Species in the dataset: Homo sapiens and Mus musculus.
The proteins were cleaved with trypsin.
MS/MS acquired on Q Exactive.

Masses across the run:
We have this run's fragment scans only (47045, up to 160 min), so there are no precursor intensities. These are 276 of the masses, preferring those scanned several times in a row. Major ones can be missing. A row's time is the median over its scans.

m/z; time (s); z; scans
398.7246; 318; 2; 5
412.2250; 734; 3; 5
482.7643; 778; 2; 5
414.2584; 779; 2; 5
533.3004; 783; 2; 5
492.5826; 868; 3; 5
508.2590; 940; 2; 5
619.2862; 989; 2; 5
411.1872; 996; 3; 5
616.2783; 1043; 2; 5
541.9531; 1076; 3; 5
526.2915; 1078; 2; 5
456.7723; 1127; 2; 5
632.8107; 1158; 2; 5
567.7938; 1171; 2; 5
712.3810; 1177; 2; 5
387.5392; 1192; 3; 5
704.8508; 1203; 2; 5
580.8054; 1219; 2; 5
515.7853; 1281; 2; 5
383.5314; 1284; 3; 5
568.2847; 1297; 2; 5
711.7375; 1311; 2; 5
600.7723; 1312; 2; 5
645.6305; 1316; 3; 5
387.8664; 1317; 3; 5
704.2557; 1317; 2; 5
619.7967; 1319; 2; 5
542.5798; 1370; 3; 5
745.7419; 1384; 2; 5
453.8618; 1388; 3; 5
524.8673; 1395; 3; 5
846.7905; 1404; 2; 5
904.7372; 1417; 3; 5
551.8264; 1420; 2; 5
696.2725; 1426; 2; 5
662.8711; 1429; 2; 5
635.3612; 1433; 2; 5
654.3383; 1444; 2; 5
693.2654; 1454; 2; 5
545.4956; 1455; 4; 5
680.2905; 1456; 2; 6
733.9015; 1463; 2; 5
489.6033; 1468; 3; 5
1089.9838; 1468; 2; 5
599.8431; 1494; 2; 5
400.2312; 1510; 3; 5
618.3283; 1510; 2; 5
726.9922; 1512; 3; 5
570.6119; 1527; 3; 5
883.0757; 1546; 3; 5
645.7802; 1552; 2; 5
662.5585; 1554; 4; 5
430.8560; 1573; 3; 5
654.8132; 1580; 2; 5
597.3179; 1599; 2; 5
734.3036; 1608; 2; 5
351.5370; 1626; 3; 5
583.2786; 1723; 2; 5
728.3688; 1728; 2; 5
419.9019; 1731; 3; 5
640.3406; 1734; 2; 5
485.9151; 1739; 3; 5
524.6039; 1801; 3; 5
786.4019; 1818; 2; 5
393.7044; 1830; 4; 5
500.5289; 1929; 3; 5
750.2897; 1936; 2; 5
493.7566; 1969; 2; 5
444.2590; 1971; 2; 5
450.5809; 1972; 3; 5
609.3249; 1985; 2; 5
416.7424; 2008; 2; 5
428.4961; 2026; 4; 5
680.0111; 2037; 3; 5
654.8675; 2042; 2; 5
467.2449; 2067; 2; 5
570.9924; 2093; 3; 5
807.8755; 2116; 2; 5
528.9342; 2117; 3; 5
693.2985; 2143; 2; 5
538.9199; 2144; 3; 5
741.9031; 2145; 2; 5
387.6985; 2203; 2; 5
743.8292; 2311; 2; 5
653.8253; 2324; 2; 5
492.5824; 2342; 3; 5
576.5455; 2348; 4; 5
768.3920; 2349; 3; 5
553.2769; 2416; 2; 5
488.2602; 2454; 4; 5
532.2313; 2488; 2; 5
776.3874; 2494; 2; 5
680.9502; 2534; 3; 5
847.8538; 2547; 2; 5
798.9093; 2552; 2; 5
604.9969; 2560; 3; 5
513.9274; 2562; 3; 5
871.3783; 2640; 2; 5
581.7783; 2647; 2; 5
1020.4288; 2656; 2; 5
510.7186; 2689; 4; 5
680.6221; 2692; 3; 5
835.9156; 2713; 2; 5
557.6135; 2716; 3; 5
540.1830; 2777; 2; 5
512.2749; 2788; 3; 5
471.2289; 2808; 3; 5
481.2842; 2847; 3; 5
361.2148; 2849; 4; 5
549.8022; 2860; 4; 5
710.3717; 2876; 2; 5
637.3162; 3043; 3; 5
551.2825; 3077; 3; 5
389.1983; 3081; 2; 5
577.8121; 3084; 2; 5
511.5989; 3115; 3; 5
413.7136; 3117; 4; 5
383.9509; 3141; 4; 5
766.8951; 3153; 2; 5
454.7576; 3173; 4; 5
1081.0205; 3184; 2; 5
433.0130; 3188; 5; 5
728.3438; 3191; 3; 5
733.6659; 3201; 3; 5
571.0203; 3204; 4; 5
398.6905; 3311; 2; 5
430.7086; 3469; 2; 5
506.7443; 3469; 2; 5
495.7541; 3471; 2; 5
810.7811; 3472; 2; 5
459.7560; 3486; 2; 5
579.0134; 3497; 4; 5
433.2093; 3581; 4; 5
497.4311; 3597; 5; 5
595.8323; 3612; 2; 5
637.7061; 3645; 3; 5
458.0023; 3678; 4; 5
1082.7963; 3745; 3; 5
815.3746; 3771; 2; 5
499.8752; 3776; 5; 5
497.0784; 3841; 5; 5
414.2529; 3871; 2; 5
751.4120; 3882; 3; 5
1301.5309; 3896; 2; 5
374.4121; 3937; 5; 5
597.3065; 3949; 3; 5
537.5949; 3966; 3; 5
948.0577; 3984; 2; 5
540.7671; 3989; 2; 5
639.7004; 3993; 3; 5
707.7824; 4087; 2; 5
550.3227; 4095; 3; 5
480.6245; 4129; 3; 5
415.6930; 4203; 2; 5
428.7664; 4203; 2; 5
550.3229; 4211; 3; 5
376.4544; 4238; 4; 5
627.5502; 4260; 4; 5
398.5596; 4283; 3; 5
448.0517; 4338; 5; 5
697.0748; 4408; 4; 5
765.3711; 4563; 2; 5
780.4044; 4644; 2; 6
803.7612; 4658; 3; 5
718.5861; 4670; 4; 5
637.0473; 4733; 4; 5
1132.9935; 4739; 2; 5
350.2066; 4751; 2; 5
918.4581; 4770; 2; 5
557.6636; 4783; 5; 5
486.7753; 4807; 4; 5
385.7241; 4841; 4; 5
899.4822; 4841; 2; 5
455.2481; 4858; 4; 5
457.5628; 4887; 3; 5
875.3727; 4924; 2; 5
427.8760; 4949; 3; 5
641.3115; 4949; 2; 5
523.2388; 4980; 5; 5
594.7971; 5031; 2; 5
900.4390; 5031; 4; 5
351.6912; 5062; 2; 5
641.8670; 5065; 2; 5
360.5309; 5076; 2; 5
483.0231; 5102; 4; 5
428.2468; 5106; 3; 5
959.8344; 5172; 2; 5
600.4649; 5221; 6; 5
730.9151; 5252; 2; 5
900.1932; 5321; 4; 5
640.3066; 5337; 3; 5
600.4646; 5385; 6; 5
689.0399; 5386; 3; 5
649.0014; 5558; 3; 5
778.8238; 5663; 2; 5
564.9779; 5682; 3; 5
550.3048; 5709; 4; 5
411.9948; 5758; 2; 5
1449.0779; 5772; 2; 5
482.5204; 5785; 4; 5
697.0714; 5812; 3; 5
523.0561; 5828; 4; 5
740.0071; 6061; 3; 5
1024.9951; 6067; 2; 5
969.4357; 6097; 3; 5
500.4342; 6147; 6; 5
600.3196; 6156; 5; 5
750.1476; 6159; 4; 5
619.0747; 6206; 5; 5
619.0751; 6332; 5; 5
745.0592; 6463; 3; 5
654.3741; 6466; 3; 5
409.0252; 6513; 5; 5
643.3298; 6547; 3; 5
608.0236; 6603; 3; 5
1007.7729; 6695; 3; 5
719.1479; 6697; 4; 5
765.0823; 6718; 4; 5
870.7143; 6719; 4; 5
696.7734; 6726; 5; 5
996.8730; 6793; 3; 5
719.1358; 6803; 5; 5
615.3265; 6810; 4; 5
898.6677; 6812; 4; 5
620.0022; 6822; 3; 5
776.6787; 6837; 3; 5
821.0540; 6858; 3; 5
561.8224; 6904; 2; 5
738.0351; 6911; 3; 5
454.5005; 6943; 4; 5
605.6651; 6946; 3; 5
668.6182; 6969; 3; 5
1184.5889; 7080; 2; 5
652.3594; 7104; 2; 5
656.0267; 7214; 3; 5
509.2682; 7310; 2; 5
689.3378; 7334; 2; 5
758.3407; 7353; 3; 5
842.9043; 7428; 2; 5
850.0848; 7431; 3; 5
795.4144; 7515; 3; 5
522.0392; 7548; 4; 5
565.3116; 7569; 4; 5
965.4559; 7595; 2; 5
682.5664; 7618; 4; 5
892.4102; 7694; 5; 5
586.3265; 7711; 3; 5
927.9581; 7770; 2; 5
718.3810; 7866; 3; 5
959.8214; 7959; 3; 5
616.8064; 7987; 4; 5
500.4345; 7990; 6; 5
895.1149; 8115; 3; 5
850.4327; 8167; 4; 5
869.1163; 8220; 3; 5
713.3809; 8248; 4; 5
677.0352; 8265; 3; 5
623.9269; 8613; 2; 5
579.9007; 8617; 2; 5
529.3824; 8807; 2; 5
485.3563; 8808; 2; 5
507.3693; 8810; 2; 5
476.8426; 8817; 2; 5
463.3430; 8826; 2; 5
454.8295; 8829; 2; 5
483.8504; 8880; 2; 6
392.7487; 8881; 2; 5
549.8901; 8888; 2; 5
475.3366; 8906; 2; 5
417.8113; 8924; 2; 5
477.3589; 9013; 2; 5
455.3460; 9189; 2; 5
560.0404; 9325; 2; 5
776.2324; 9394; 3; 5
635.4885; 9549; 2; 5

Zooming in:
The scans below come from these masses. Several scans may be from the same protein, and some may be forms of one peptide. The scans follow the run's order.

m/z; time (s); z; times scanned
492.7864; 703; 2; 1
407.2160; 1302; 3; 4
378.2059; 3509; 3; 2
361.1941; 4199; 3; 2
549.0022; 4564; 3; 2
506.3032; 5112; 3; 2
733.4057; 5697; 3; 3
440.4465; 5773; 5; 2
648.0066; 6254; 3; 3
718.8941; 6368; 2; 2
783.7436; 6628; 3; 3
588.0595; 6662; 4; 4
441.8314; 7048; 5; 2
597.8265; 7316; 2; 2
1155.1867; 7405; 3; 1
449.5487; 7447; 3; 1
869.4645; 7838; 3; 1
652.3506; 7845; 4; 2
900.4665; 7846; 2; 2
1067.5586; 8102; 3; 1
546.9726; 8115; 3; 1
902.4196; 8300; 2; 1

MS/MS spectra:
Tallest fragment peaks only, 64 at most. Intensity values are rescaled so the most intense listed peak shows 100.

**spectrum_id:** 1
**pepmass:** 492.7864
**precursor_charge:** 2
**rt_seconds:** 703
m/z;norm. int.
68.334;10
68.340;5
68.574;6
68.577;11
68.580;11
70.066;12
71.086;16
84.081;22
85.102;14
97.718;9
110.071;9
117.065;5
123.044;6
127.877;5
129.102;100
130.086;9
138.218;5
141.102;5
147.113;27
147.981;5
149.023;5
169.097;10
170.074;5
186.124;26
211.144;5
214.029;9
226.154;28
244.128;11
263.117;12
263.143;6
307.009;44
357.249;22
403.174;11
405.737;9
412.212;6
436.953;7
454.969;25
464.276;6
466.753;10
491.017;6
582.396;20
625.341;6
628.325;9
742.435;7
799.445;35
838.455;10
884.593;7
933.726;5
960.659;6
Suggested sequence: GKGC[Carbamidomethyl]PKPIK
Posterior probability: 99%
Assigned peaks:
mz,ion
147.11,y1
357.25,y3
582.40,y5
742.44,y6
799.45,y7
464.28,y8(2+)
186.12,b2
403.17,b4
628.33,b6
838.46,b8
129.10,y1-18
130.09,y1-17
169.10,b2-17
70.07,P immonium
84.08,K-17 immonium

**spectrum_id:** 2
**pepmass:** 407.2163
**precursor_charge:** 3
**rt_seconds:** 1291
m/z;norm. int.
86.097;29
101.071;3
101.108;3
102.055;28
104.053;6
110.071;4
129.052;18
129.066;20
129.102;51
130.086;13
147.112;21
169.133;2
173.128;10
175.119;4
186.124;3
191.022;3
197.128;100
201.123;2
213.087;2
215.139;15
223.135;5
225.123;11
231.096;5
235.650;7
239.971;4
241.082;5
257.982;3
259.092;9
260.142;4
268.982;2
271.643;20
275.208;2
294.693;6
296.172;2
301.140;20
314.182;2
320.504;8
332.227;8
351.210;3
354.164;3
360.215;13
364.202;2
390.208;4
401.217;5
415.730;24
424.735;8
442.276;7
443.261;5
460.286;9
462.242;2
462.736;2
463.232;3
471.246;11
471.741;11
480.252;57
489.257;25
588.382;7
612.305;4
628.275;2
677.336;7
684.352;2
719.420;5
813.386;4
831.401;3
Suggested sequence: EIEEMKQGKK
Posterior probability: 99%
Assigned peaks:
mz,ion
147.11,y1
275.21,y2
332.23,y3
460.29,y4
588.38,y5
294.69,y5(2+)
719.42,y6
360.22,y6(2+)
424.74,y7(2+)
489.26,y8(2+)
364.20,y9(3+)
129.10,y1-18
130.09,y1-17
442.28,y4-18
443.26,y4-17
415.73,y7-18(2+)
480.25,y8-18(2+)
225.12,b2-18
354.16,b3-18
102.06,a1
215.14,a2
401.22,precursor-18(3+)
186.12,internal GK
231.10,internal EE-28
241.08,internal EE-18
259.09,internal EE
260.14,internal MK
314.18,internal KQG
86.10,L/I immonium
101.07,Q immonium
101.11,K immonium
104.05,M immonium

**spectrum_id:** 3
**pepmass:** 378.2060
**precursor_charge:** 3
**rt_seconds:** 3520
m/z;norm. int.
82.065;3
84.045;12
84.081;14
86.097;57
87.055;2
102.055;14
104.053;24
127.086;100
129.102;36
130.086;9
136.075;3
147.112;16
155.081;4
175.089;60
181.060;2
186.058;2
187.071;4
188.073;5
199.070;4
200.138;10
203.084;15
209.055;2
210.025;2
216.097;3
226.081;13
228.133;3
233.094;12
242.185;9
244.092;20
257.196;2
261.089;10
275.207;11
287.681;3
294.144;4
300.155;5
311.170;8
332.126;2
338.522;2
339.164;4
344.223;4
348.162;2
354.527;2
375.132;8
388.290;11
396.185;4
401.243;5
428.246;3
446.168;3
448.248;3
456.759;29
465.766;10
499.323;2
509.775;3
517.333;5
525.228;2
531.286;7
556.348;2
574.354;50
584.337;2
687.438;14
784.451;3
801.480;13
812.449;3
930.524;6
Suggested sequence: AMENIGELKK
Posterior probability: 99%
Assigned peaks:
mz,ion
147.11,y1
275.21,y2
388.29,y3
517.33,y4
574.35,y5
287.68,y5(2+)
687.44,y6
344.22,y6(2+)
801.48,y7
401.24,y7(2+)
930.52,y8
465.77,y8(2+)
531.29,y9(2+)
354.53,y9(3+)
203.08,b2
332.13,b3
446.17,b4
129.10,y1-18
130.09,y1-17
257.20,y2-18
499.32,y4-18
556.35,y5-18
784.45,y7-17
456.76,y8-18(2+)
175.09,a2
187.07,internal GE
200.14,internal NI-28
216.10,internal EN-28
226.08,internal EN-18
228.13,internal NI
233.09,internal ME-28
242.19,internal LK
244.09,internal EN
261.09,internal ME
300.16,internal IGE
375.13,internal MEN
428.25,internal GELK
84.05,E-18 immonium
84.08,K-17 immonium
86.10,L/I immonium
87.06,N immonium
102.06,E immonium
104.05,M immonium

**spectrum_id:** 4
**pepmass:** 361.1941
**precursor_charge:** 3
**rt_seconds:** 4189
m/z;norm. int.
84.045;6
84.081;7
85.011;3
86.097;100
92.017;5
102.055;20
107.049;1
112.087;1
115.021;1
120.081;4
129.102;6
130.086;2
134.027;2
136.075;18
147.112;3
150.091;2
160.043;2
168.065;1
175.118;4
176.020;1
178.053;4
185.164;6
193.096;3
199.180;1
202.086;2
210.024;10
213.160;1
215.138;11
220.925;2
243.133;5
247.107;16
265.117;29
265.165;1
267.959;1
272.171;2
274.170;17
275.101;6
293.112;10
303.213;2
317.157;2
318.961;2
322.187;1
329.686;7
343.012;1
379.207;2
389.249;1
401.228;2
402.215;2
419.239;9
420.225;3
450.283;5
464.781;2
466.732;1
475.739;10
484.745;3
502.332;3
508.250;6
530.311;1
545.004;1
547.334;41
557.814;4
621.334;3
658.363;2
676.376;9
Suggested sequence: IEYEPFRK
Posterior probability: 99%
Assigned peaks:
mz,ion
147.11,y1
303.21,y2
450.28,y3
547.33,y4
274.17,y4(2+)
676.38,y5
420.23,y6(2+)
484.75,y7(2+)
243.13,b2
129.10,y1-18
130.09,y1-17
530.31,y4-17
658.36,y5-18
329.69,y5-18(2+)
475.74,y7-18(2+)
215.14,a2
265.12,internal EY-28
275.10,internal EY-18
293.11,internal EY
401.23,internal PFR
84.05,E-18 immonium
84.08,K-17 immonium
86.10,L/I immonium
102.06,E immonium
112.09,R-17 immonium
120.08,F immonium
136.08,Y immonium

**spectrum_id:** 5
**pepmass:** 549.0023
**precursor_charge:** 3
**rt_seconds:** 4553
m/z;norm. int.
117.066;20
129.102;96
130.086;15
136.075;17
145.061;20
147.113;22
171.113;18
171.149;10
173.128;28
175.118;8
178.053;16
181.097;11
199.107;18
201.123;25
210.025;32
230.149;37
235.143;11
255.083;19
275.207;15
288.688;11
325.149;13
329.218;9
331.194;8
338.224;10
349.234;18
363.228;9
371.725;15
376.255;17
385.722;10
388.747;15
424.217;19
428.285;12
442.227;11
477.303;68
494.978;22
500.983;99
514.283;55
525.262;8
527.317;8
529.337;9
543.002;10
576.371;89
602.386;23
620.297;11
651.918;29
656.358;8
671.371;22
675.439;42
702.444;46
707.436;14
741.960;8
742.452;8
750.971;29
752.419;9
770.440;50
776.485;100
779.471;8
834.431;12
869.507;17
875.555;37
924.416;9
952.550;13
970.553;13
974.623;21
Suggested sequence: SGPTVTKVVTVVTTKK
Posterior probability: 99%
Assigned peaks:
mz,ion
147.11,y1
275.21,y2
376.26,y3
477.30,y4
576.37,y5
288.69,y5(2+)
675.44,y6
338.22,y6(2+)
776.49,y7
388.75,y7(2+)
875.56,y8
974.62,y9
602.39,y11(2+)
651.92,y12(2+)
702.44,y13(2+)
750.97,y14(2+)
500.98,y14(3+)
145.06,b2
442.23,b5
671.37,b7
770.44,b8
385.72,b8(2+)
869.51,b9
970.55,b10
129.10,y1-18
130.09,y1-17
230.15,y4-18(2+)
329.22,y6-18(2+)
741.96,y14-18(2+)
742.45,y14-17(2+)
325.15,b4-18
424.22,b5-18
525.26,b6-18
952.55,b10-18
117.07,a2
543.00,precursor-18(3+)
171.11,internal PT-28
173.13,internal TV-28
181.10,internal PT-18
199.11,internal PT
201.12,internal TV
331.19,internal TTK
428.29,internal VTKV
527.32,internal PTVTK

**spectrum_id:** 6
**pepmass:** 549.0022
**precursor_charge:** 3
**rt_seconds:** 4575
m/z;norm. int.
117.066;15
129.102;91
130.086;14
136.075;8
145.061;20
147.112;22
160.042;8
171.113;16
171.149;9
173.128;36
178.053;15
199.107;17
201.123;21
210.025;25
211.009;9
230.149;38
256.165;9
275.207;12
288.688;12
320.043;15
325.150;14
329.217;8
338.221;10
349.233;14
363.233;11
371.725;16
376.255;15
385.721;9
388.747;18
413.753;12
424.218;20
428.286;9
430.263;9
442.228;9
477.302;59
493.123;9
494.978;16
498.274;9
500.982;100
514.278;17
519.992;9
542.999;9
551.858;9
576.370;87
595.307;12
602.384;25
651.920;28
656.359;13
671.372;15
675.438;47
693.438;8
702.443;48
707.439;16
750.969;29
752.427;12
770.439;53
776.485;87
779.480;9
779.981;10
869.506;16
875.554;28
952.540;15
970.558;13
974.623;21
Same precursor as scan 5 and at about the same time. The peaks in common include that scan's y7(2+), y8, y9, y11(2+), y12(2+), y13(2+), y14(2+) and y14(3+).
Suggested sequence: SGPTVTKVVTVVTTKK
Posterior probability: 99%
Assigned peaks:
mz,ion
147.11,y1
275.21,y2
376.26,y3
477.30,y4
576.37,y5
288.69,y5(2+)
675.44,y6
338.22,y6(2+)
776.49,y7
388.75,y7(2+)
875.55,y8
974.62,y9
551.86,y10(2+)
602.38,y11(2+)
651.92,y12(2+)
702.44,y13(2+)
750.97,y14(2+)
500.98,y14(3+)
779.48,y15(2+)
519.99,y15(3+)
145.06,b2
442.23,b5
671.37,b7
770.44,b8
385.72,b8(2+)
869.51,b9
970.56,b10
129.10,y1-18
130.09,y1-17
230.15,y4-18(2+)
329.22,y6-18(2+)
693.44,y13-18(2+)
325.15,b4-18
424.22,b5-18
752.43,b8-18
952.54,b10-18
117.07,a2
543.00,precursor-18(3+)
171.11,internal PT-28
173.13,internal TV-28
199.11,internal PT
201.12,internal TV
428.29,internal VTKV
430.26,internal TVTK
779.98,y15(2+) M+1

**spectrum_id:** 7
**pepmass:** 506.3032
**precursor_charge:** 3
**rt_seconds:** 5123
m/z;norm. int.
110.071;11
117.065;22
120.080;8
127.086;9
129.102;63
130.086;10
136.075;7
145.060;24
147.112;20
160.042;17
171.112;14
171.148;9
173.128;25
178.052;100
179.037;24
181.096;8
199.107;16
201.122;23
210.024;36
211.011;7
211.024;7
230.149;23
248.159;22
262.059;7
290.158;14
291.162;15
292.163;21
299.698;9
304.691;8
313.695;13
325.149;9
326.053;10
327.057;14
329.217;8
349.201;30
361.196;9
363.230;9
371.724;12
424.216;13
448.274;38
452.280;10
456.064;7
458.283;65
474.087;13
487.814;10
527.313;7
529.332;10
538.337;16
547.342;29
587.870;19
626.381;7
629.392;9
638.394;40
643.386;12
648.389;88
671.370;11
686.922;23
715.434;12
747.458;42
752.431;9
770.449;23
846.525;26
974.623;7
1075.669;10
Against scan 6, the neutral mass is about 128.10 Da lighter. Recurring here: scan 6's b2, b7 and y1. Moved by the same mass: that scan's y3 to 248.16 (y2 here), y5 to 448.27 (y4 here), y6 to 547.34 (y5 here), y7 to 648.39 (y6 here), y8 to 747.46 (y7 here).
Suggested sequence: SGPTVTKVVTVVTTK
Posterior probability: 99%
Assigned peaks:
mz,ion
147.11,y1
248.16,y2
448.27,y4
547.34,y5
648.39,y6
747.46,y7
846.53,y8
974.62,y9
487.81,y9(2+)
1075.67,y10
538.34,y10(2+)
587.87,y11(2+)
638.39,y12(2+)
686.92,y13(2+)
458.28,y13(3+)
715.43,y14(2+)
145.06,b2
671.37,b7
129.10,y1-18
130.09,y1-17
230.15,y2-18
529.33,y5-18
629.39,y12-18(2+)
325.15,b4-18
424.22,b5-18
752.43,b8-18
117.07,a2
171.11,internal PT-28
173.13,internal TV-28
181.10,internal PT-18
199.11,internal PT
201.12,internal TV
329.22,internal VTK
527.31,internal PTVTK
626.38,internal PTVTKV

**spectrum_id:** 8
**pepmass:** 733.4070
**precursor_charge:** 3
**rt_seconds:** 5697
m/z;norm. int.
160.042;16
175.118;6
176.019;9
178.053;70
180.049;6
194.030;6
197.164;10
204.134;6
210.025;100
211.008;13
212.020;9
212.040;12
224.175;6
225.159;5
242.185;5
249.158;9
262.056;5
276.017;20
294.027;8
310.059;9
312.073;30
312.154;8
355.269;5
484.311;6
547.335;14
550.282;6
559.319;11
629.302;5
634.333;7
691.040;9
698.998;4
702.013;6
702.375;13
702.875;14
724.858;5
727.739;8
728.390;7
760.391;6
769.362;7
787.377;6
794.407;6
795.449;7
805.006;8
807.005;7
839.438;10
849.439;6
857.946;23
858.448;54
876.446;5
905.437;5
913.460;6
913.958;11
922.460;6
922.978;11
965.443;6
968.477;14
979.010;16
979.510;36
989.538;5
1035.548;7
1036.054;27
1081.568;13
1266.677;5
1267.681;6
Suggested sequence: KLLEPVDHGKIEYEPFRK
Posterior probability: 99%
Assigned peaks:
mz,ion
547.34,y4
839.44,y6
968.48,y7
1081.57,y8
1266.68,y10
702.38,y11(2+)
857.95,y14(2+)
922.46,y15(2+)
979.01,y16(2+)
1035.55,y17(2+)
242.19,b2
355.27,b3
484.31,b4
795.45,b7
989.54,b9
559.32,b10(2+)
849.44,y14-17(2+)
913.46,y15-18(2+)
913.96,y15-17(2+)
224.18,b2-18
225.16,b2-17
312.15,internal PVD
702.88,y11(2+) M+1
979.51,y16(2+) M+1
1267.68,y10 M+1

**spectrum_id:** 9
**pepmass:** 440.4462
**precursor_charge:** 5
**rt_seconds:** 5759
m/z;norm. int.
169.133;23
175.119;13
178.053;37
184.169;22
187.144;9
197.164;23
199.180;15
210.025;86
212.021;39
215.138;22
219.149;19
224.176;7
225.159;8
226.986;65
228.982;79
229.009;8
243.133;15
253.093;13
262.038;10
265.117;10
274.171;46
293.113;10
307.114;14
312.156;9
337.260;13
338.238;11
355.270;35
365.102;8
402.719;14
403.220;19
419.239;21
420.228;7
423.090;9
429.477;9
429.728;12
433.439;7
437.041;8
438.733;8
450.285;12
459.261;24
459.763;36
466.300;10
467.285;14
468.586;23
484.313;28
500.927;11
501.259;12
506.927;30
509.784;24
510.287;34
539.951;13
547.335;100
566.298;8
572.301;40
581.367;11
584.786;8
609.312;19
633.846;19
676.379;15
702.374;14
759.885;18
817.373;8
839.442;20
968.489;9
Same neutral mass as scan 8, in a different charge state. Shared peaks include scan 8's b3, b4, y4, y6, y7 and y11(2+).
Suggested sequence: KLLEPVDHGKIEYEPFRK
Posterior probability: 99%
Assigned peaks:
mz,ion
450.29,y3
547.34,y4
274.17,y4(2+)
676.38,y5
839.44,y6
420.23,y6(2+)
968.49,y7
633.85,y10(2+)
702.37,y11(2+)
468.59,y11(3+)
759.89,y12(2+)
506.93,y12(3+)
539.95,y13(3+)
572.30,y14(3+)
355.27,b3
484.31,b4
581.37,b5
224.18,b2-18
225.16,b2-17
337.26,b3-18
169.13,b3-18(2+)
466.30,b4-18
467.29,b4-17
437.04,precursor-17(5+)
312.16,internal PVD

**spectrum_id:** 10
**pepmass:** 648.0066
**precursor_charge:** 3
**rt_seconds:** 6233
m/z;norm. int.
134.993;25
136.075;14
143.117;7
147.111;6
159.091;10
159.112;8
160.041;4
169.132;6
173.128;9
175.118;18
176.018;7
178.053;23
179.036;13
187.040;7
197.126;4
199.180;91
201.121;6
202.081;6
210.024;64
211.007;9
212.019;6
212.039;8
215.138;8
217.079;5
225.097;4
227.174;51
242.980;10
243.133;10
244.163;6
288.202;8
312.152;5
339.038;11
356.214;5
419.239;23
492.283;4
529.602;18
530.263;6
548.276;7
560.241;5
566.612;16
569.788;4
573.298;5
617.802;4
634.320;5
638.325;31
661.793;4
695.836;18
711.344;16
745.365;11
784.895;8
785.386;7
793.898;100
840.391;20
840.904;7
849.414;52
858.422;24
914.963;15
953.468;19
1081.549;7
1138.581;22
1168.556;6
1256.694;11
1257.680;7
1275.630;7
Suggested sequence: LLEPVDHGKIEYEPFR
Posterior probability: 99%
Assigned peaks:
mz,ion
175.12,y1
419.24,y3
548.28,y4
711.34,y5
840.39,y6
953.47,y7
1081.55,y8
1138.58,y9
569.79,y9(2+)
1275.63,y10
638.33,y10(2+)
695.84,y11(2+)
745.37,y12(2+)
793.90,y13(2+)
529.60,y13(3+)
858.42,y14(2+)
914.96,y15(2+)
227.17,b2
356.21,b3
530.26,y4-18
784.90,y13-18(2+)
785.39,y13-17(2+)
849.41,y14-18(2+)
199.18,a2
169.13,internal PV-28
197.13,internal PV
215.14,internal LE-28
243.13,internal LE
312.15,internal PVD
136.08,Y immonium

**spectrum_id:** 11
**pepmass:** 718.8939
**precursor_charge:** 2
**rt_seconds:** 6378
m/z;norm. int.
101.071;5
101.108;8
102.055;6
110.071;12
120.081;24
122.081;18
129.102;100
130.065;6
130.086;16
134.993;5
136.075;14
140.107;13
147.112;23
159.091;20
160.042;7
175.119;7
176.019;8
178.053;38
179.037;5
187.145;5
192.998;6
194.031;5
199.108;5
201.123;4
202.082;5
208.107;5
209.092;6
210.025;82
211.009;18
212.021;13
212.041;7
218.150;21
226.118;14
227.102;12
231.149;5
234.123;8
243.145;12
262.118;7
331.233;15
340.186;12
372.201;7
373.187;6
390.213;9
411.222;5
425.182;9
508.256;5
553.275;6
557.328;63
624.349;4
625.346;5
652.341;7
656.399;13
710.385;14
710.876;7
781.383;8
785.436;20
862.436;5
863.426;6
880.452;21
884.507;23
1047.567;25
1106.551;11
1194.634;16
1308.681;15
Suggested sequence: KNFYVEVPELAK
Posterior probability: 99%
Assigned peaks:
mz,ion
147.11,y1
218.15,y2
331.23,y3
557.33,y5
656.40,y6
785.44,y7
884.51,y8
1047.57,y9
1194.63,y10
1308.68,y11
243.15,b2
390.21,b3
553.28,b4
652.34,b5
781.38,b6
880.45,b7
1106.55,b9
129.10,y1-18
130.09,y1-17
201.12,y2-17
226.12,b2-17
372.20,b3-18
373.19,b3-17
862.44,b7-18
863.43,b7-17
101.11,a1
624.35,a5
710.39,precursor-17(2+)
199.11,internal PE-28
209.09,internal PE-18
227.10,internal PE
234.12,internal NF-28
262.12,internal NF
340.19,internal PEL
411.22,internal PELA
425.18,internal NFY
102.06,E immonium
120.08,F immonium
136.08,Y immonium

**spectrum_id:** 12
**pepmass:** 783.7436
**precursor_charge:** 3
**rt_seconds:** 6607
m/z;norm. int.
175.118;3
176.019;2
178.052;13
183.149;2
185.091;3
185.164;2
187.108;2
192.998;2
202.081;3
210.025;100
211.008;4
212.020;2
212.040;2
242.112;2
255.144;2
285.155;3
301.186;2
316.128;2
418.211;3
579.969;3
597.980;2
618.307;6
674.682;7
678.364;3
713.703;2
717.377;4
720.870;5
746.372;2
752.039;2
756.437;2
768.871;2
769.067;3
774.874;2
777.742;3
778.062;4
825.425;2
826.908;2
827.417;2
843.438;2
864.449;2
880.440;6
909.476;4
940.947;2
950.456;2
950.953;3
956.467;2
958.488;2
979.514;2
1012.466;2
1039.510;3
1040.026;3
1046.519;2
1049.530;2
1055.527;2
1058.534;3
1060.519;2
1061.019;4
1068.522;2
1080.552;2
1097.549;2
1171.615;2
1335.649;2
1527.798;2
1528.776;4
Suggested sequence: IVDNVRPDRQTVMFSATFPR
Posterior probability: 90%
Assigned peaks:
mz,ion
175.12,y1
678.36,y6
825.43,y7
956.47,y8
1055.53,y9
720.87,y12(2+)
826.91,y14(2+)
674.68,y17(3+)
909.48,b8
1039.51,b18(2+)
255.14,y2-17
1060.52,y18-17(2+)
827.42,b14-18(2+)
185.16,a2
777.74,precursor-18(3+)
778.06,precursor-17(3+)
1061.02,y18-17(2+) M+1

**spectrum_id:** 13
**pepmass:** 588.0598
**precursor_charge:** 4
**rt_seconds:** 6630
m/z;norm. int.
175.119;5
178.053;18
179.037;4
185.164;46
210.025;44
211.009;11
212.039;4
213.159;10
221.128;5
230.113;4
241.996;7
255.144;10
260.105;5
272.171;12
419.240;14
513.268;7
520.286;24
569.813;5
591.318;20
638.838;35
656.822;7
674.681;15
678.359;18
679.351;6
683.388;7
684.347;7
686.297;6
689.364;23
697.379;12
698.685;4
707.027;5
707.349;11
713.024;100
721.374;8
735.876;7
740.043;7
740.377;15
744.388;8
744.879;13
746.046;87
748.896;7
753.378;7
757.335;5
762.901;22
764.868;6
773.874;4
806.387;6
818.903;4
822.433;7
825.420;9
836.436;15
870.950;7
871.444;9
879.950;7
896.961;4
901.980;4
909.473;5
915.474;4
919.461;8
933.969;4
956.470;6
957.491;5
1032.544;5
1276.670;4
The same neutral mass as scan 12, at another charge and at about the same time. Recurring here: that scan's b8, y1, y6, y7, y8 and y17(3+).
Suggested sequence: IVDNVRPDRQTVMFSATFPR
Posterior probability: 99%
Assigned peaks:
mz,ion
175.12,y1
272.17,y2
419.24,y3
520.29,y4
591.32,y5
678.36,y6
825.42,y7
956.47,y8
674.68,y17(3+)
713.02,y18(3+)
746.05,y19(3+)
213.16,b2
909.47,b8
697.38,b12(2+)
762.90,b13(2+)
836.44,b14(2+)
879.95,b15(2+)
915.47,b16(2+)
255.14,y2-17
1276.67,b11-18
638.84,b11-18(2+)
870.95,b15-18(2+)
871.44,b15-17(2+)
185.16,a2
230.11,internal QT

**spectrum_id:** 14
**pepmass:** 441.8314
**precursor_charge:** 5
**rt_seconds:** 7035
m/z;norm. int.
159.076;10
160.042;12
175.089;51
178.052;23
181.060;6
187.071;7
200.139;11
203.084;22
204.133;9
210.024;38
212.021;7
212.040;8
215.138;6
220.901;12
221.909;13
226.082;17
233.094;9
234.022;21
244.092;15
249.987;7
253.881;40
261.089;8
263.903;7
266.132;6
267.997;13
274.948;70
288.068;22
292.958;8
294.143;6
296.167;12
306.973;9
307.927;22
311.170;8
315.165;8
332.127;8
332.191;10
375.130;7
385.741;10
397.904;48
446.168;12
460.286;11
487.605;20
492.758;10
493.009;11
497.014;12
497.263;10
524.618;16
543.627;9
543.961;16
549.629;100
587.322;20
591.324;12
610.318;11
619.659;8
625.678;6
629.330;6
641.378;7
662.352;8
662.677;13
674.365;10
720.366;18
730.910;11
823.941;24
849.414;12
Compared with scan 3, this peptide measures about 1072.52 Da heavier. Shared peaks include that scan's b2, b3 and b4. Shifted by that mass, divided by the ion's charge: scan 3's y5(2+) to 823.94 (y14(2+) here).
Suggested sequence: AMENIGELKKEIEEMKQGK
Posterior probability: 99%
Assigned peaks:
mz,ion
204.13,y2
332.19,y3
460.29,y4
591.32,y5
296.17,y5(2+)
720.37,y6
849.41,y7
610.32,y10(2+)
674.37,y11(2+)
730.91,y12(2+)
487.61,y12(3+)
823.94,y14(2+)
549.63,y14(3+)
587.32,y15(3+)
203.08,b2
332.13,b3
446.17,b4
315.17,y3-17
175.09,a2
375.13,internal MEN

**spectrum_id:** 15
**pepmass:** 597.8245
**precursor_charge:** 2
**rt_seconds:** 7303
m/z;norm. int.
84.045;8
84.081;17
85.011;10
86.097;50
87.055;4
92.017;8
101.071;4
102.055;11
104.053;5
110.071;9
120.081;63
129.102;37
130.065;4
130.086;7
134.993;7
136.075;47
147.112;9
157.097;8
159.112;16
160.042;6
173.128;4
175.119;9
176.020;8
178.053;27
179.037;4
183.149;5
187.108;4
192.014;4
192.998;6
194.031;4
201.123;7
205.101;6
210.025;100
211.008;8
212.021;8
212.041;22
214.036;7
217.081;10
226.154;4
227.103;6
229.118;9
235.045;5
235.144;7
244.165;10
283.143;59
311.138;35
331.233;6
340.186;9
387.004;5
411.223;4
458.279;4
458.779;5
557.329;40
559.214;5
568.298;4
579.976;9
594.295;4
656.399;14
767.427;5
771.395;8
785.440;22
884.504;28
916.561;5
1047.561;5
Relative to scan 11, the neutral mass is about 242.14 Da lighter. Recurring here: scan 11's y1, y3, y5, y6, y7, y8 and y9. Moved by the same mass: scan 11's b4 to 311.14 (b2 here).
Suggested sequence: FYVEVPELAK
Posterior probability: 99%
Assigned peaks:
mz,ion
147.11,y1
331.23,y3
557.33,y5
656.40,y6
785.44,y7
884.50,y8
1047.56,y9
311.14,b2
129.10,y1-18
130.09,y1-17
201.12,y2-17
767.43,y7-18
283.14,a2
227.10,internal PE
229.12,internal VE
340.19,internal PEL
411.22,internal PELA
84.05,E-18 immonium
84.08,K-17 immonium
86.10,L/I immonium
102.06,E immonium
120.08,F immonium
136.08,Y immonium

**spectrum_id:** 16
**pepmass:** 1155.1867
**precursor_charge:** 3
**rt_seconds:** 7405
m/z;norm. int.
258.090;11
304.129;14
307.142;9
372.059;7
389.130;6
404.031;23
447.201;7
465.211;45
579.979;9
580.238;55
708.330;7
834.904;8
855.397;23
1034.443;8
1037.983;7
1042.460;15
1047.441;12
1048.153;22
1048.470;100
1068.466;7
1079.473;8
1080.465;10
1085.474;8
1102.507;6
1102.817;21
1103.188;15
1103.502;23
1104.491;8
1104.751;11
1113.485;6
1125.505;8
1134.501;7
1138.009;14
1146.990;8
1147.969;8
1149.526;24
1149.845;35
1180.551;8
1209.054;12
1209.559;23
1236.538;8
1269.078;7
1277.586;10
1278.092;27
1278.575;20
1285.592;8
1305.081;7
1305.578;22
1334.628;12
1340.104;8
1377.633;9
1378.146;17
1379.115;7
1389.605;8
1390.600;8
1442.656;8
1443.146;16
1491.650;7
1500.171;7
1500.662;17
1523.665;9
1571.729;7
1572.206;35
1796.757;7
Suggested sequence: ASYPC[Carbamidomethyl]MSLHGGIDQYDRDSIINDFKN[Deamidated]GTC[Carbamidomethyl]K
Posterior probability: 90%
Assigned peaks:
mz,ion
307.14,y2
465.21,y4
580.24,y5
708.33,y6
855.40,y7
834.90,y14(2+)
1037.98,y17(2+)
1180.55,y20(2+)
1209.05,y21(2+)
1277.59,y22(2+)
1377.63,y24(2+)
1443.15,y25(2+)
1571.73,y27(2+)
1047.44,b9
1389.61,b13
1305.08,b23(2+)
1442.66,b25(2+)
1500.17,b26(2+)
447.20,y4-18
1269.08,y22-17(2+)
304.13,b3-18
1068.47,b19-18(2+)
1125.51,b20-17(2+)
1491.65,b26-17(2+)
1149.53,precursor-17(3+)
389.13,internal PC[Carbamidomethyl]M
1209.56,y21(2+) M+1
1278.09,y22(2+) M+1
1378.15,y24(2+) M+1
1390.60,b13 M+1
1500.66,b26(2+) M+1

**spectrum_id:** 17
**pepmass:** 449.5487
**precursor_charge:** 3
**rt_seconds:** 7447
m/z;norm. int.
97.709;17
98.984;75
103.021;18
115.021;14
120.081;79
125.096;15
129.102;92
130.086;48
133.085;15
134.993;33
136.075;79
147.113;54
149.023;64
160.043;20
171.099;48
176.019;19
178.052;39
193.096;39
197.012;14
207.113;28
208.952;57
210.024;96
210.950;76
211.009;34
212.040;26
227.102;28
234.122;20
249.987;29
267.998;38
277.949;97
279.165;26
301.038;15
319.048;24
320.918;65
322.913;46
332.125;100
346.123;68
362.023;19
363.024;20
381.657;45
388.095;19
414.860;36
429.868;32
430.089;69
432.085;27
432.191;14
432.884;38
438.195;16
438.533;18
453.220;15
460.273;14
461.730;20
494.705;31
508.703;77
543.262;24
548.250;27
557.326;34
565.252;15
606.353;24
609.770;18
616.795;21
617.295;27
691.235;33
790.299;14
Compared with scan 11, the neutral mass is about 90.15 Da lighter. The peaks in common include scan 11's y1 and y5. Moved by the same mass: that scan's b6 to 691.24 (b5 here), b7 to 790.30 (b6 here).
Suggested sequence: NFYVEVPELAK + a calcium ion in place of two protons (+37.947 Da) (site open)
Posterior probability: 90%
Assigned peaks:
mz,ion
147.11,y1
460.27,y4
557.33,y5
279.17,y5(2+)
461.73,y8(2+)
543.26,y9(2+)
616.80,y10(2+)
691.24,b5
790.30,b6
129.10,y1-18
130.09,y1-17
453.22,y8-17(2+)
234.12,a2
120.08,F immonium
136.08,Y immonium
617.30,y10(2+) M+1

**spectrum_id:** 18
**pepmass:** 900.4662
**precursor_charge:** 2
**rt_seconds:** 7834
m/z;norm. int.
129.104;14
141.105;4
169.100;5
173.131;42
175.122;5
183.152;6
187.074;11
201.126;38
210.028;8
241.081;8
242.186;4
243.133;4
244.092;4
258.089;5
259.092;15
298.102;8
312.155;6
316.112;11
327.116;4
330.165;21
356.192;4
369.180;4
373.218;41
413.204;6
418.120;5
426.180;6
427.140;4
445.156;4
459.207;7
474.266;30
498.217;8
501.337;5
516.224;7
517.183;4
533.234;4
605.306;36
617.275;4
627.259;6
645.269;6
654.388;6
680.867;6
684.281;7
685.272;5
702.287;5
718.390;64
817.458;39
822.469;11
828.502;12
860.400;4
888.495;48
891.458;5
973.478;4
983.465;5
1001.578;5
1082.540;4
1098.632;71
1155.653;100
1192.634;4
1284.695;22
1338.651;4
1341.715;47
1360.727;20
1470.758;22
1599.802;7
Suggested sequence: SLEEGEGPIAVIMTPTR
Posterior probability: 99%
Assigned peaks:
mz,ion
373.22,y3
474.27,y4
605.31,y5
718.39,y6
817.46,y7
888.50,y8
1001.58,y9
1098.63,y10
1155.65,y11
1284.70,y12
1341.72,y13
1470.76,y14
1599.80,y15
330.17,b3
459.21,b4
516.22,b5
645.27,b6
702.29,b7
983.47,b10
1082.54,b11
356.19,y3-17
312.16,b3-18
498.22,b5-18
627.26,b6-18
684.28,b7-18
617.28,a6
891.46,precursor-18(2+)
241.08,internal EE-18
243.13,internal LE
244.09,internal GEG
259.09,internal EE
298.10,internal EEG-18
316.11,internal EEG
445.16,internal EEGE

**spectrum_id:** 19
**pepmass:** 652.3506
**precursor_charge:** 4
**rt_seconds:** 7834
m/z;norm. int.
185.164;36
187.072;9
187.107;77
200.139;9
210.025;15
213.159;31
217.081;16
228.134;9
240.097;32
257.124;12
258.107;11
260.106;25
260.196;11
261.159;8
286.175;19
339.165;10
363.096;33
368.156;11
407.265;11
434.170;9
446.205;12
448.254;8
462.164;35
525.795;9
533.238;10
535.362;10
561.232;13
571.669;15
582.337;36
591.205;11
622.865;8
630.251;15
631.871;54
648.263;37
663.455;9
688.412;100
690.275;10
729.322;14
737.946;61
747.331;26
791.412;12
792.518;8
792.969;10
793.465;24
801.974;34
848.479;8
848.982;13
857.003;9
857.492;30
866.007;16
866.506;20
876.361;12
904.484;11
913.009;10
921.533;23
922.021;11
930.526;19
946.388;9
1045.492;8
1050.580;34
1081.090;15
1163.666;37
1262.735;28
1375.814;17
Suggested sequence: SVVC[Carbamidomethyl]SDVEQQVIVIEEEKKFLK
Posterior probability: 99%
Assigned peaks:
mz,ion
260.20,y2
407.27,y3
535.36,y4
663.46,y5
921.53,y7
1050.58,y8
525.80,y8(2+)
1163.67,y9
582.34,y9(2+)
1262.74,y10
631.87,y10(2+)
1375.81,y11
688.41,y11(2+)
737.95,y12(2+)
801.97,y13(2+)
866.01,y14(2+)
930.53,y15(2+)
1081.09,y18(2+)
187.11,b2
286.18,b3
446.21,b4
533.24,b5
648.26,b6
747.33,b7
622.87,y10-18(2+)
792.97,y13-18(2+)
793.47,y13-17(2+)
857.00,y14-18(2+)
857.49,y14-17(2+)
922.02,y15-17(2+)
630.25,b6-18
729.32,b7-18
185.16,internal VI-28
200.14,internal QV-28
213.16,internal VI
228.13,internal QV
240.10,internal EQ-18
257.12,internal QQ
258.11,internal EQ
260.11,internal VC[Carbamidomethyl]
261.16,internal FL
363.10,internal C[Carbamidomethyl]SD
462.16,internal VC[Carbamidomethyl]SD
866.51,y14(2+) M+1

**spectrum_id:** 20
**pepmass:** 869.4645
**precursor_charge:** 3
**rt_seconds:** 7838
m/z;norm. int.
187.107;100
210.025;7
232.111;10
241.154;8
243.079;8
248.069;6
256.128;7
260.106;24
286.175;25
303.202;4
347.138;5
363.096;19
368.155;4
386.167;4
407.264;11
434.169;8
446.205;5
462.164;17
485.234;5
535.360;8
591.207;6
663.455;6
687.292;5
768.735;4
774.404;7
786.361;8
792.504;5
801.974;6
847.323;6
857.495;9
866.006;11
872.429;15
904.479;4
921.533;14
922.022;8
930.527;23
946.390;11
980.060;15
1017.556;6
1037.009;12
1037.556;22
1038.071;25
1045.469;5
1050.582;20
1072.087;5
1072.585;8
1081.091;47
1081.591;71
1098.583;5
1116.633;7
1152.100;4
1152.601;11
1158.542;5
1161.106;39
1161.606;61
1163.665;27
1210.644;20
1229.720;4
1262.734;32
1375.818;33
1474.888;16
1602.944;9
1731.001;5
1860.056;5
The same neutral mass as scan 19, at another charge and at about the same time. The peaks in common include that scan's y8, y9, y10, y11, y13(2+), y14(2+), y15(2+) and y18(2+).
Suggested sequence: SVVC[Carbamidomethyl]SDVEQQVIVIEEEKKFLK
Posterior probability: 99%
Assigned peaks:
mz,ion
407.26,y3
535.36,y4
663.46,y5
792.50,y6
921.53,y7
1050.58,y8
1163.67,y9
1262.73,y10
1375.82,y11
1474.89,y12
1602.94,y13
801.97,y13(2+)
1731.00,y14
866.01,y14(2+)
1860.06,y15
930.53,y15(2+)
980.06,y16(2+)
1081.09,y18(2+)
1161.11,y19(2+)
774.40,y19(3+)
1210.64,y20(2+)
187.11,b2
286.18,b3
446.21,b4
857.50,y14-17(2+)
1072.09,y18-18(2+)
1072.59,y18-17(2+)
1152.10,y19-18(2+)
1152.60,y19-17(2+)
232.11,internal VC[Carbamidomethyl]-28
248.07,internal C[Carbamidomethyl]S
260.11,internal VC[Carbamidomethyl]
347.14,internal VC[Carbamidomethyl]S
363.10,internal C[Carbamidomethyl]SD
368.16,internal EQQ-18
386.17,internal EQQ
462.16,internal VC[Carbamidomethyl]SD
485.23,internal VEQQ
1081.59,y18(2+) M+1
1161.61,y19(2+) M+1

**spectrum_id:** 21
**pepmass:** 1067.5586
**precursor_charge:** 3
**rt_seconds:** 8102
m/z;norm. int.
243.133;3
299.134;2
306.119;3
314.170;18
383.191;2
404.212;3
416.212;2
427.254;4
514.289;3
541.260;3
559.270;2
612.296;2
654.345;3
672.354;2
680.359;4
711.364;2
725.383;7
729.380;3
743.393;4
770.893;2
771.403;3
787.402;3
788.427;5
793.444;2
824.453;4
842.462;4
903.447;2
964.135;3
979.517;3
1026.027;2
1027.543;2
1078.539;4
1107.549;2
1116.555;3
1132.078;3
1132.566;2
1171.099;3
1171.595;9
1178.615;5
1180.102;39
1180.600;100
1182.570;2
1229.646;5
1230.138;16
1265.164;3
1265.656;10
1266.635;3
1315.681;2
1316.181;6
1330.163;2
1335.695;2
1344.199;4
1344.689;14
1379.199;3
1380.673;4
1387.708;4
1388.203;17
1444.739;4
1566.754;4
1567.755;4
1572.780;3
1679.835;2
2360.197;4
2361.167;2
Suggested sequence: ALELSGTAVPPDLEKLWSDFKDQQKAEGK
Posterior probability: 99%
Assigned peaks:
mz,ion
404.21,y4
788.43,y7
903.45,y8
1178.62,y10
1380.67,y12
1566.75,y13
1679.84,y14
1180.10,y20(2+)
1229.65,y21(2+)
1265.16,y22(2+)
1315.68,y23(2+)
1344.20,y24(2+)
1387.71,y25(2+)
314.17,b3
427.25,b4
514.29,b5
672.35,b7
743.39,b8
842.46,b9
771.40,y7-17
1171.10,y20-18(2+)
1171.60,y20-17(2+)
1379.20,y25-17(2+)
654.35,b7-18
725.38,b8-18
824.45,b9-18
680.36,internal PPDLEK
1180.60,y20(2+) M+1
1316.18,y23(2+) M+1
1567.76,y13 M+1

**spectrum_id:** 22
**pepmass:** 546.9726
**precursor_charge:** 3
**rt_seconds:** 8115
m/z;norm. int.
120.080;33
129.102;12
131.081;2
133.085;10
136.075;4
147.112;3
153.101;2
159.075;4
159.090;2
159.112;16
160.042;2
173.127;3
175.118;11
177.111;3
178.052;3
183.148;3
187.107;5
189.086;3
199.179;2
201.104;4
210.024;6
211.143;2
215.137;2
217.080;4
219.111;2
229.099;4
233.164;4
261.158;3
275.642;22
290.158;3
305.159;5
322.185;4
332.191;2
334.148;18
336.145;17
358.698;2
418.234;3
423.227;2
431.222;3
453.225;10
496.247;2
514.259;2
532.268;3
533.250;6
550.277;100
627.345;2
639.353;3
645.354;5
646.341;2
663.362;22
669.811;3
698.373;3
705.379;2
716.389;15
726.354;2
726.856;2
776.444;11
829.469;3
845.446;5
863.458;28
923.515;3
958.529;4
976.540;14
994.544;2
Suggested sequence: TGSGKTIAFLLPMFR
Posterior probability: 99%
Assigned peaks:
mz,ion
175.12,y1
322.19,y2
453.23,y3
550.28,y4
275.64,y4(2+)
663.36,y5
776.44,y6
923.52,y7
994.54,y8
159.08,b2
431.22,b5
532.27,b6
645.35,b7
716.39,b8
358.70,b8(2+)
863.46,b9
976.54,b10
305.16,y2-17
533.25,y4-17
514.26,b6-18
627.35,b7-18
698.37,b8-18
845.45,b9-18
423.23,b9-18(2+)
958.53,b10-18
131.08,a2
183.15,internal LP-28
201.10,internal PM-28
211.14,internal LP
215.14,internal TI
219.11,internal AF
229.10,internal PM
233.16,internal FL-28
261.16,internal FL
120.08,F immonium

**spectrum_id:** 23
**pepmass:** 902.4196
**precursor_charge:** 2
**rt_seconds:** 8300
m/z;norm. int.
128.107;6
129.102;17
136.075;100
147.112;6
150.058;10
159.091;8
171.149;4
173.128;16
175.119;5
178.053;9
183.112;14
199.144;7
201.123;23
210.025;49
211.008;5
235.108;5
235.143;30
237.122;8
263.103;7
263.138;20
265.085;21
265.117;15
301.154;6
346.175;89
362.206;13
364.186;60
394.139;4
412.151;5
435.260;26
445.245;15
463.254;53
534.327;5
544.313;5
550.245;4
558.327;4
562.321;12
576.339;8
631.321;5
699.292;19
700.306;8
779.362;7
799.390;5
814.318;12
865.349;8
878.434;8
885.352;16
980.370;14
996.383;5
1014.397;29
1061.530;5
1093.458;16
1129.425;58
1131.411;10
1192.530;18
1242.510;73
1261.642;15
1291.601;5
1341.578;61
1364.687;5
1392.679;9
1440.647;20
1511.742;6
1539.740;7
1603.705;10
Suggested sequence: VTYVVLDEADRMFDM
Posterior probability: 99%
Assigned peaks:
mz,ion
150.06,y1
265.09,y2
412.15,y3
699.29,y5
814.32,y6
885.35,y7
1014.40,y8
1129.43,y9
1242.51,y10
1341.58,y11
1440.65,y12
1603.71,y13
201.12,b2
364.19,b3
463.25,b4
562.32,b5
1261.64,b11
631.32,b11(2+)
1392.68,b12
1539.74,b13
394.14,y3-18
996.38,y8-18
183.11,b2-18
346.18,b3-18
445.25,b4-18
544.31,b5-18
173.13,a2
435.26,a4
534.33,a5
1364.69,a12
1511.74,a13
171.15,internal VV-28
199.14,internal VV
235.11,internal FD-28
235.14,internal YV-28
237.12,internal TY-28
263.10,internal FD
263.14,internal YV
265.12,internal TY
362.21,internal YVV
550.25,internal DRMF
136.08,Y immonium

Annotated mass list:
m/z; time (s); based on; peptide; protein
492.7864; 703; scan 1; GKGC[Carbamidomethyl]PKPIK; DDX46
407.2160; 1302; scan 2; EIEEMKQGKK; DDX46
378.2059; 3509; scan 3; AMENIGELKK; DDX46
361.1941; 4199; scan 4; IEYEPFRK; DDX46
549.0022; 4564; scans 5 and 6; SGPTVTKVVTVVTTKK; DDX46
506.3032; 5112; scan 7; SGPTVTKVVTVVTTK; DDX46
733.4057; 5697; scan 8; KLLEPVDHGKIEYEPFRK; DDX46
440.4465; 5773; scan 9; KLLEPVDHGKIEYEPFRK; DDX46
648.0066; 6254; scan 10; LLEPVDHGKIEYEPFR; DDX46
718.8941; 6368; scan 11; KNFYVEVPELAK; DDX46
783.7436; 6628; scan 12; IVDNVRPDRQTVMFSATFPR; DDX46
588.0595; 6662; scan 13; IVDNVRPDRQTVMFSATFPR; DDX46
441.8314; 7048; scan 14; AMENIGELKKEIEEMKQGK; DDX46
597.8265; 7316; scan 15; FYVEVPELAK; DDX46
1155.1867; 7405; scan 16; ASYPC[Carbamidomethyl]MSLHGGIDQYDRDSIINDFKN[Deamidated]GTC[Carbamidomethyl]K; DDX46
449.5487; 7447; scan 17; NFYVEVPELAK plus a calcium ion in place of two protons (+37.947 Da), site not determined; DDX46
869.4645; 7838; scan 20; SVVC[Carbamidomethyl]SDVEQQVIVIEEEKKFLK; DDX46
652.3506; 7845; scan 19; SVVC[Carbamidomethyl]SDVEQQVIVIEEEKKFLK; DDX46
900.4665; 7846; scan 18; SLEEGEGPIAVIMTPTR; DDX46
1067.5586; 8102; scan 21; ALELSGTAVPPDLEKLWSDFKDQQKAEGK; DDX46
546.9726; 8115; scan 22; TGSGKTIAFLLPMFR; DDX46
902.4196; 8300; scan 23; VTYVVLDEADRMFDM; DDX46

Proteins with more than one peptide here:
- Scans 1, 2, 3, 4, 5, 6, 7, 8, 9, 10, 11, 12, 13, 14, 15, 16, 17, 18, 19, 20, 21, 22 and 23: 19 peptides of Probable ATP-dependent RNA helicase DDX46 (DDX46, Q7L014). These scans cover residues 178-197, 257-272, 316-344, 364-372, 418-432, 439-455, 523-537, 546-565, 587-608, 642-671 and 737-765 of its 1031 residues.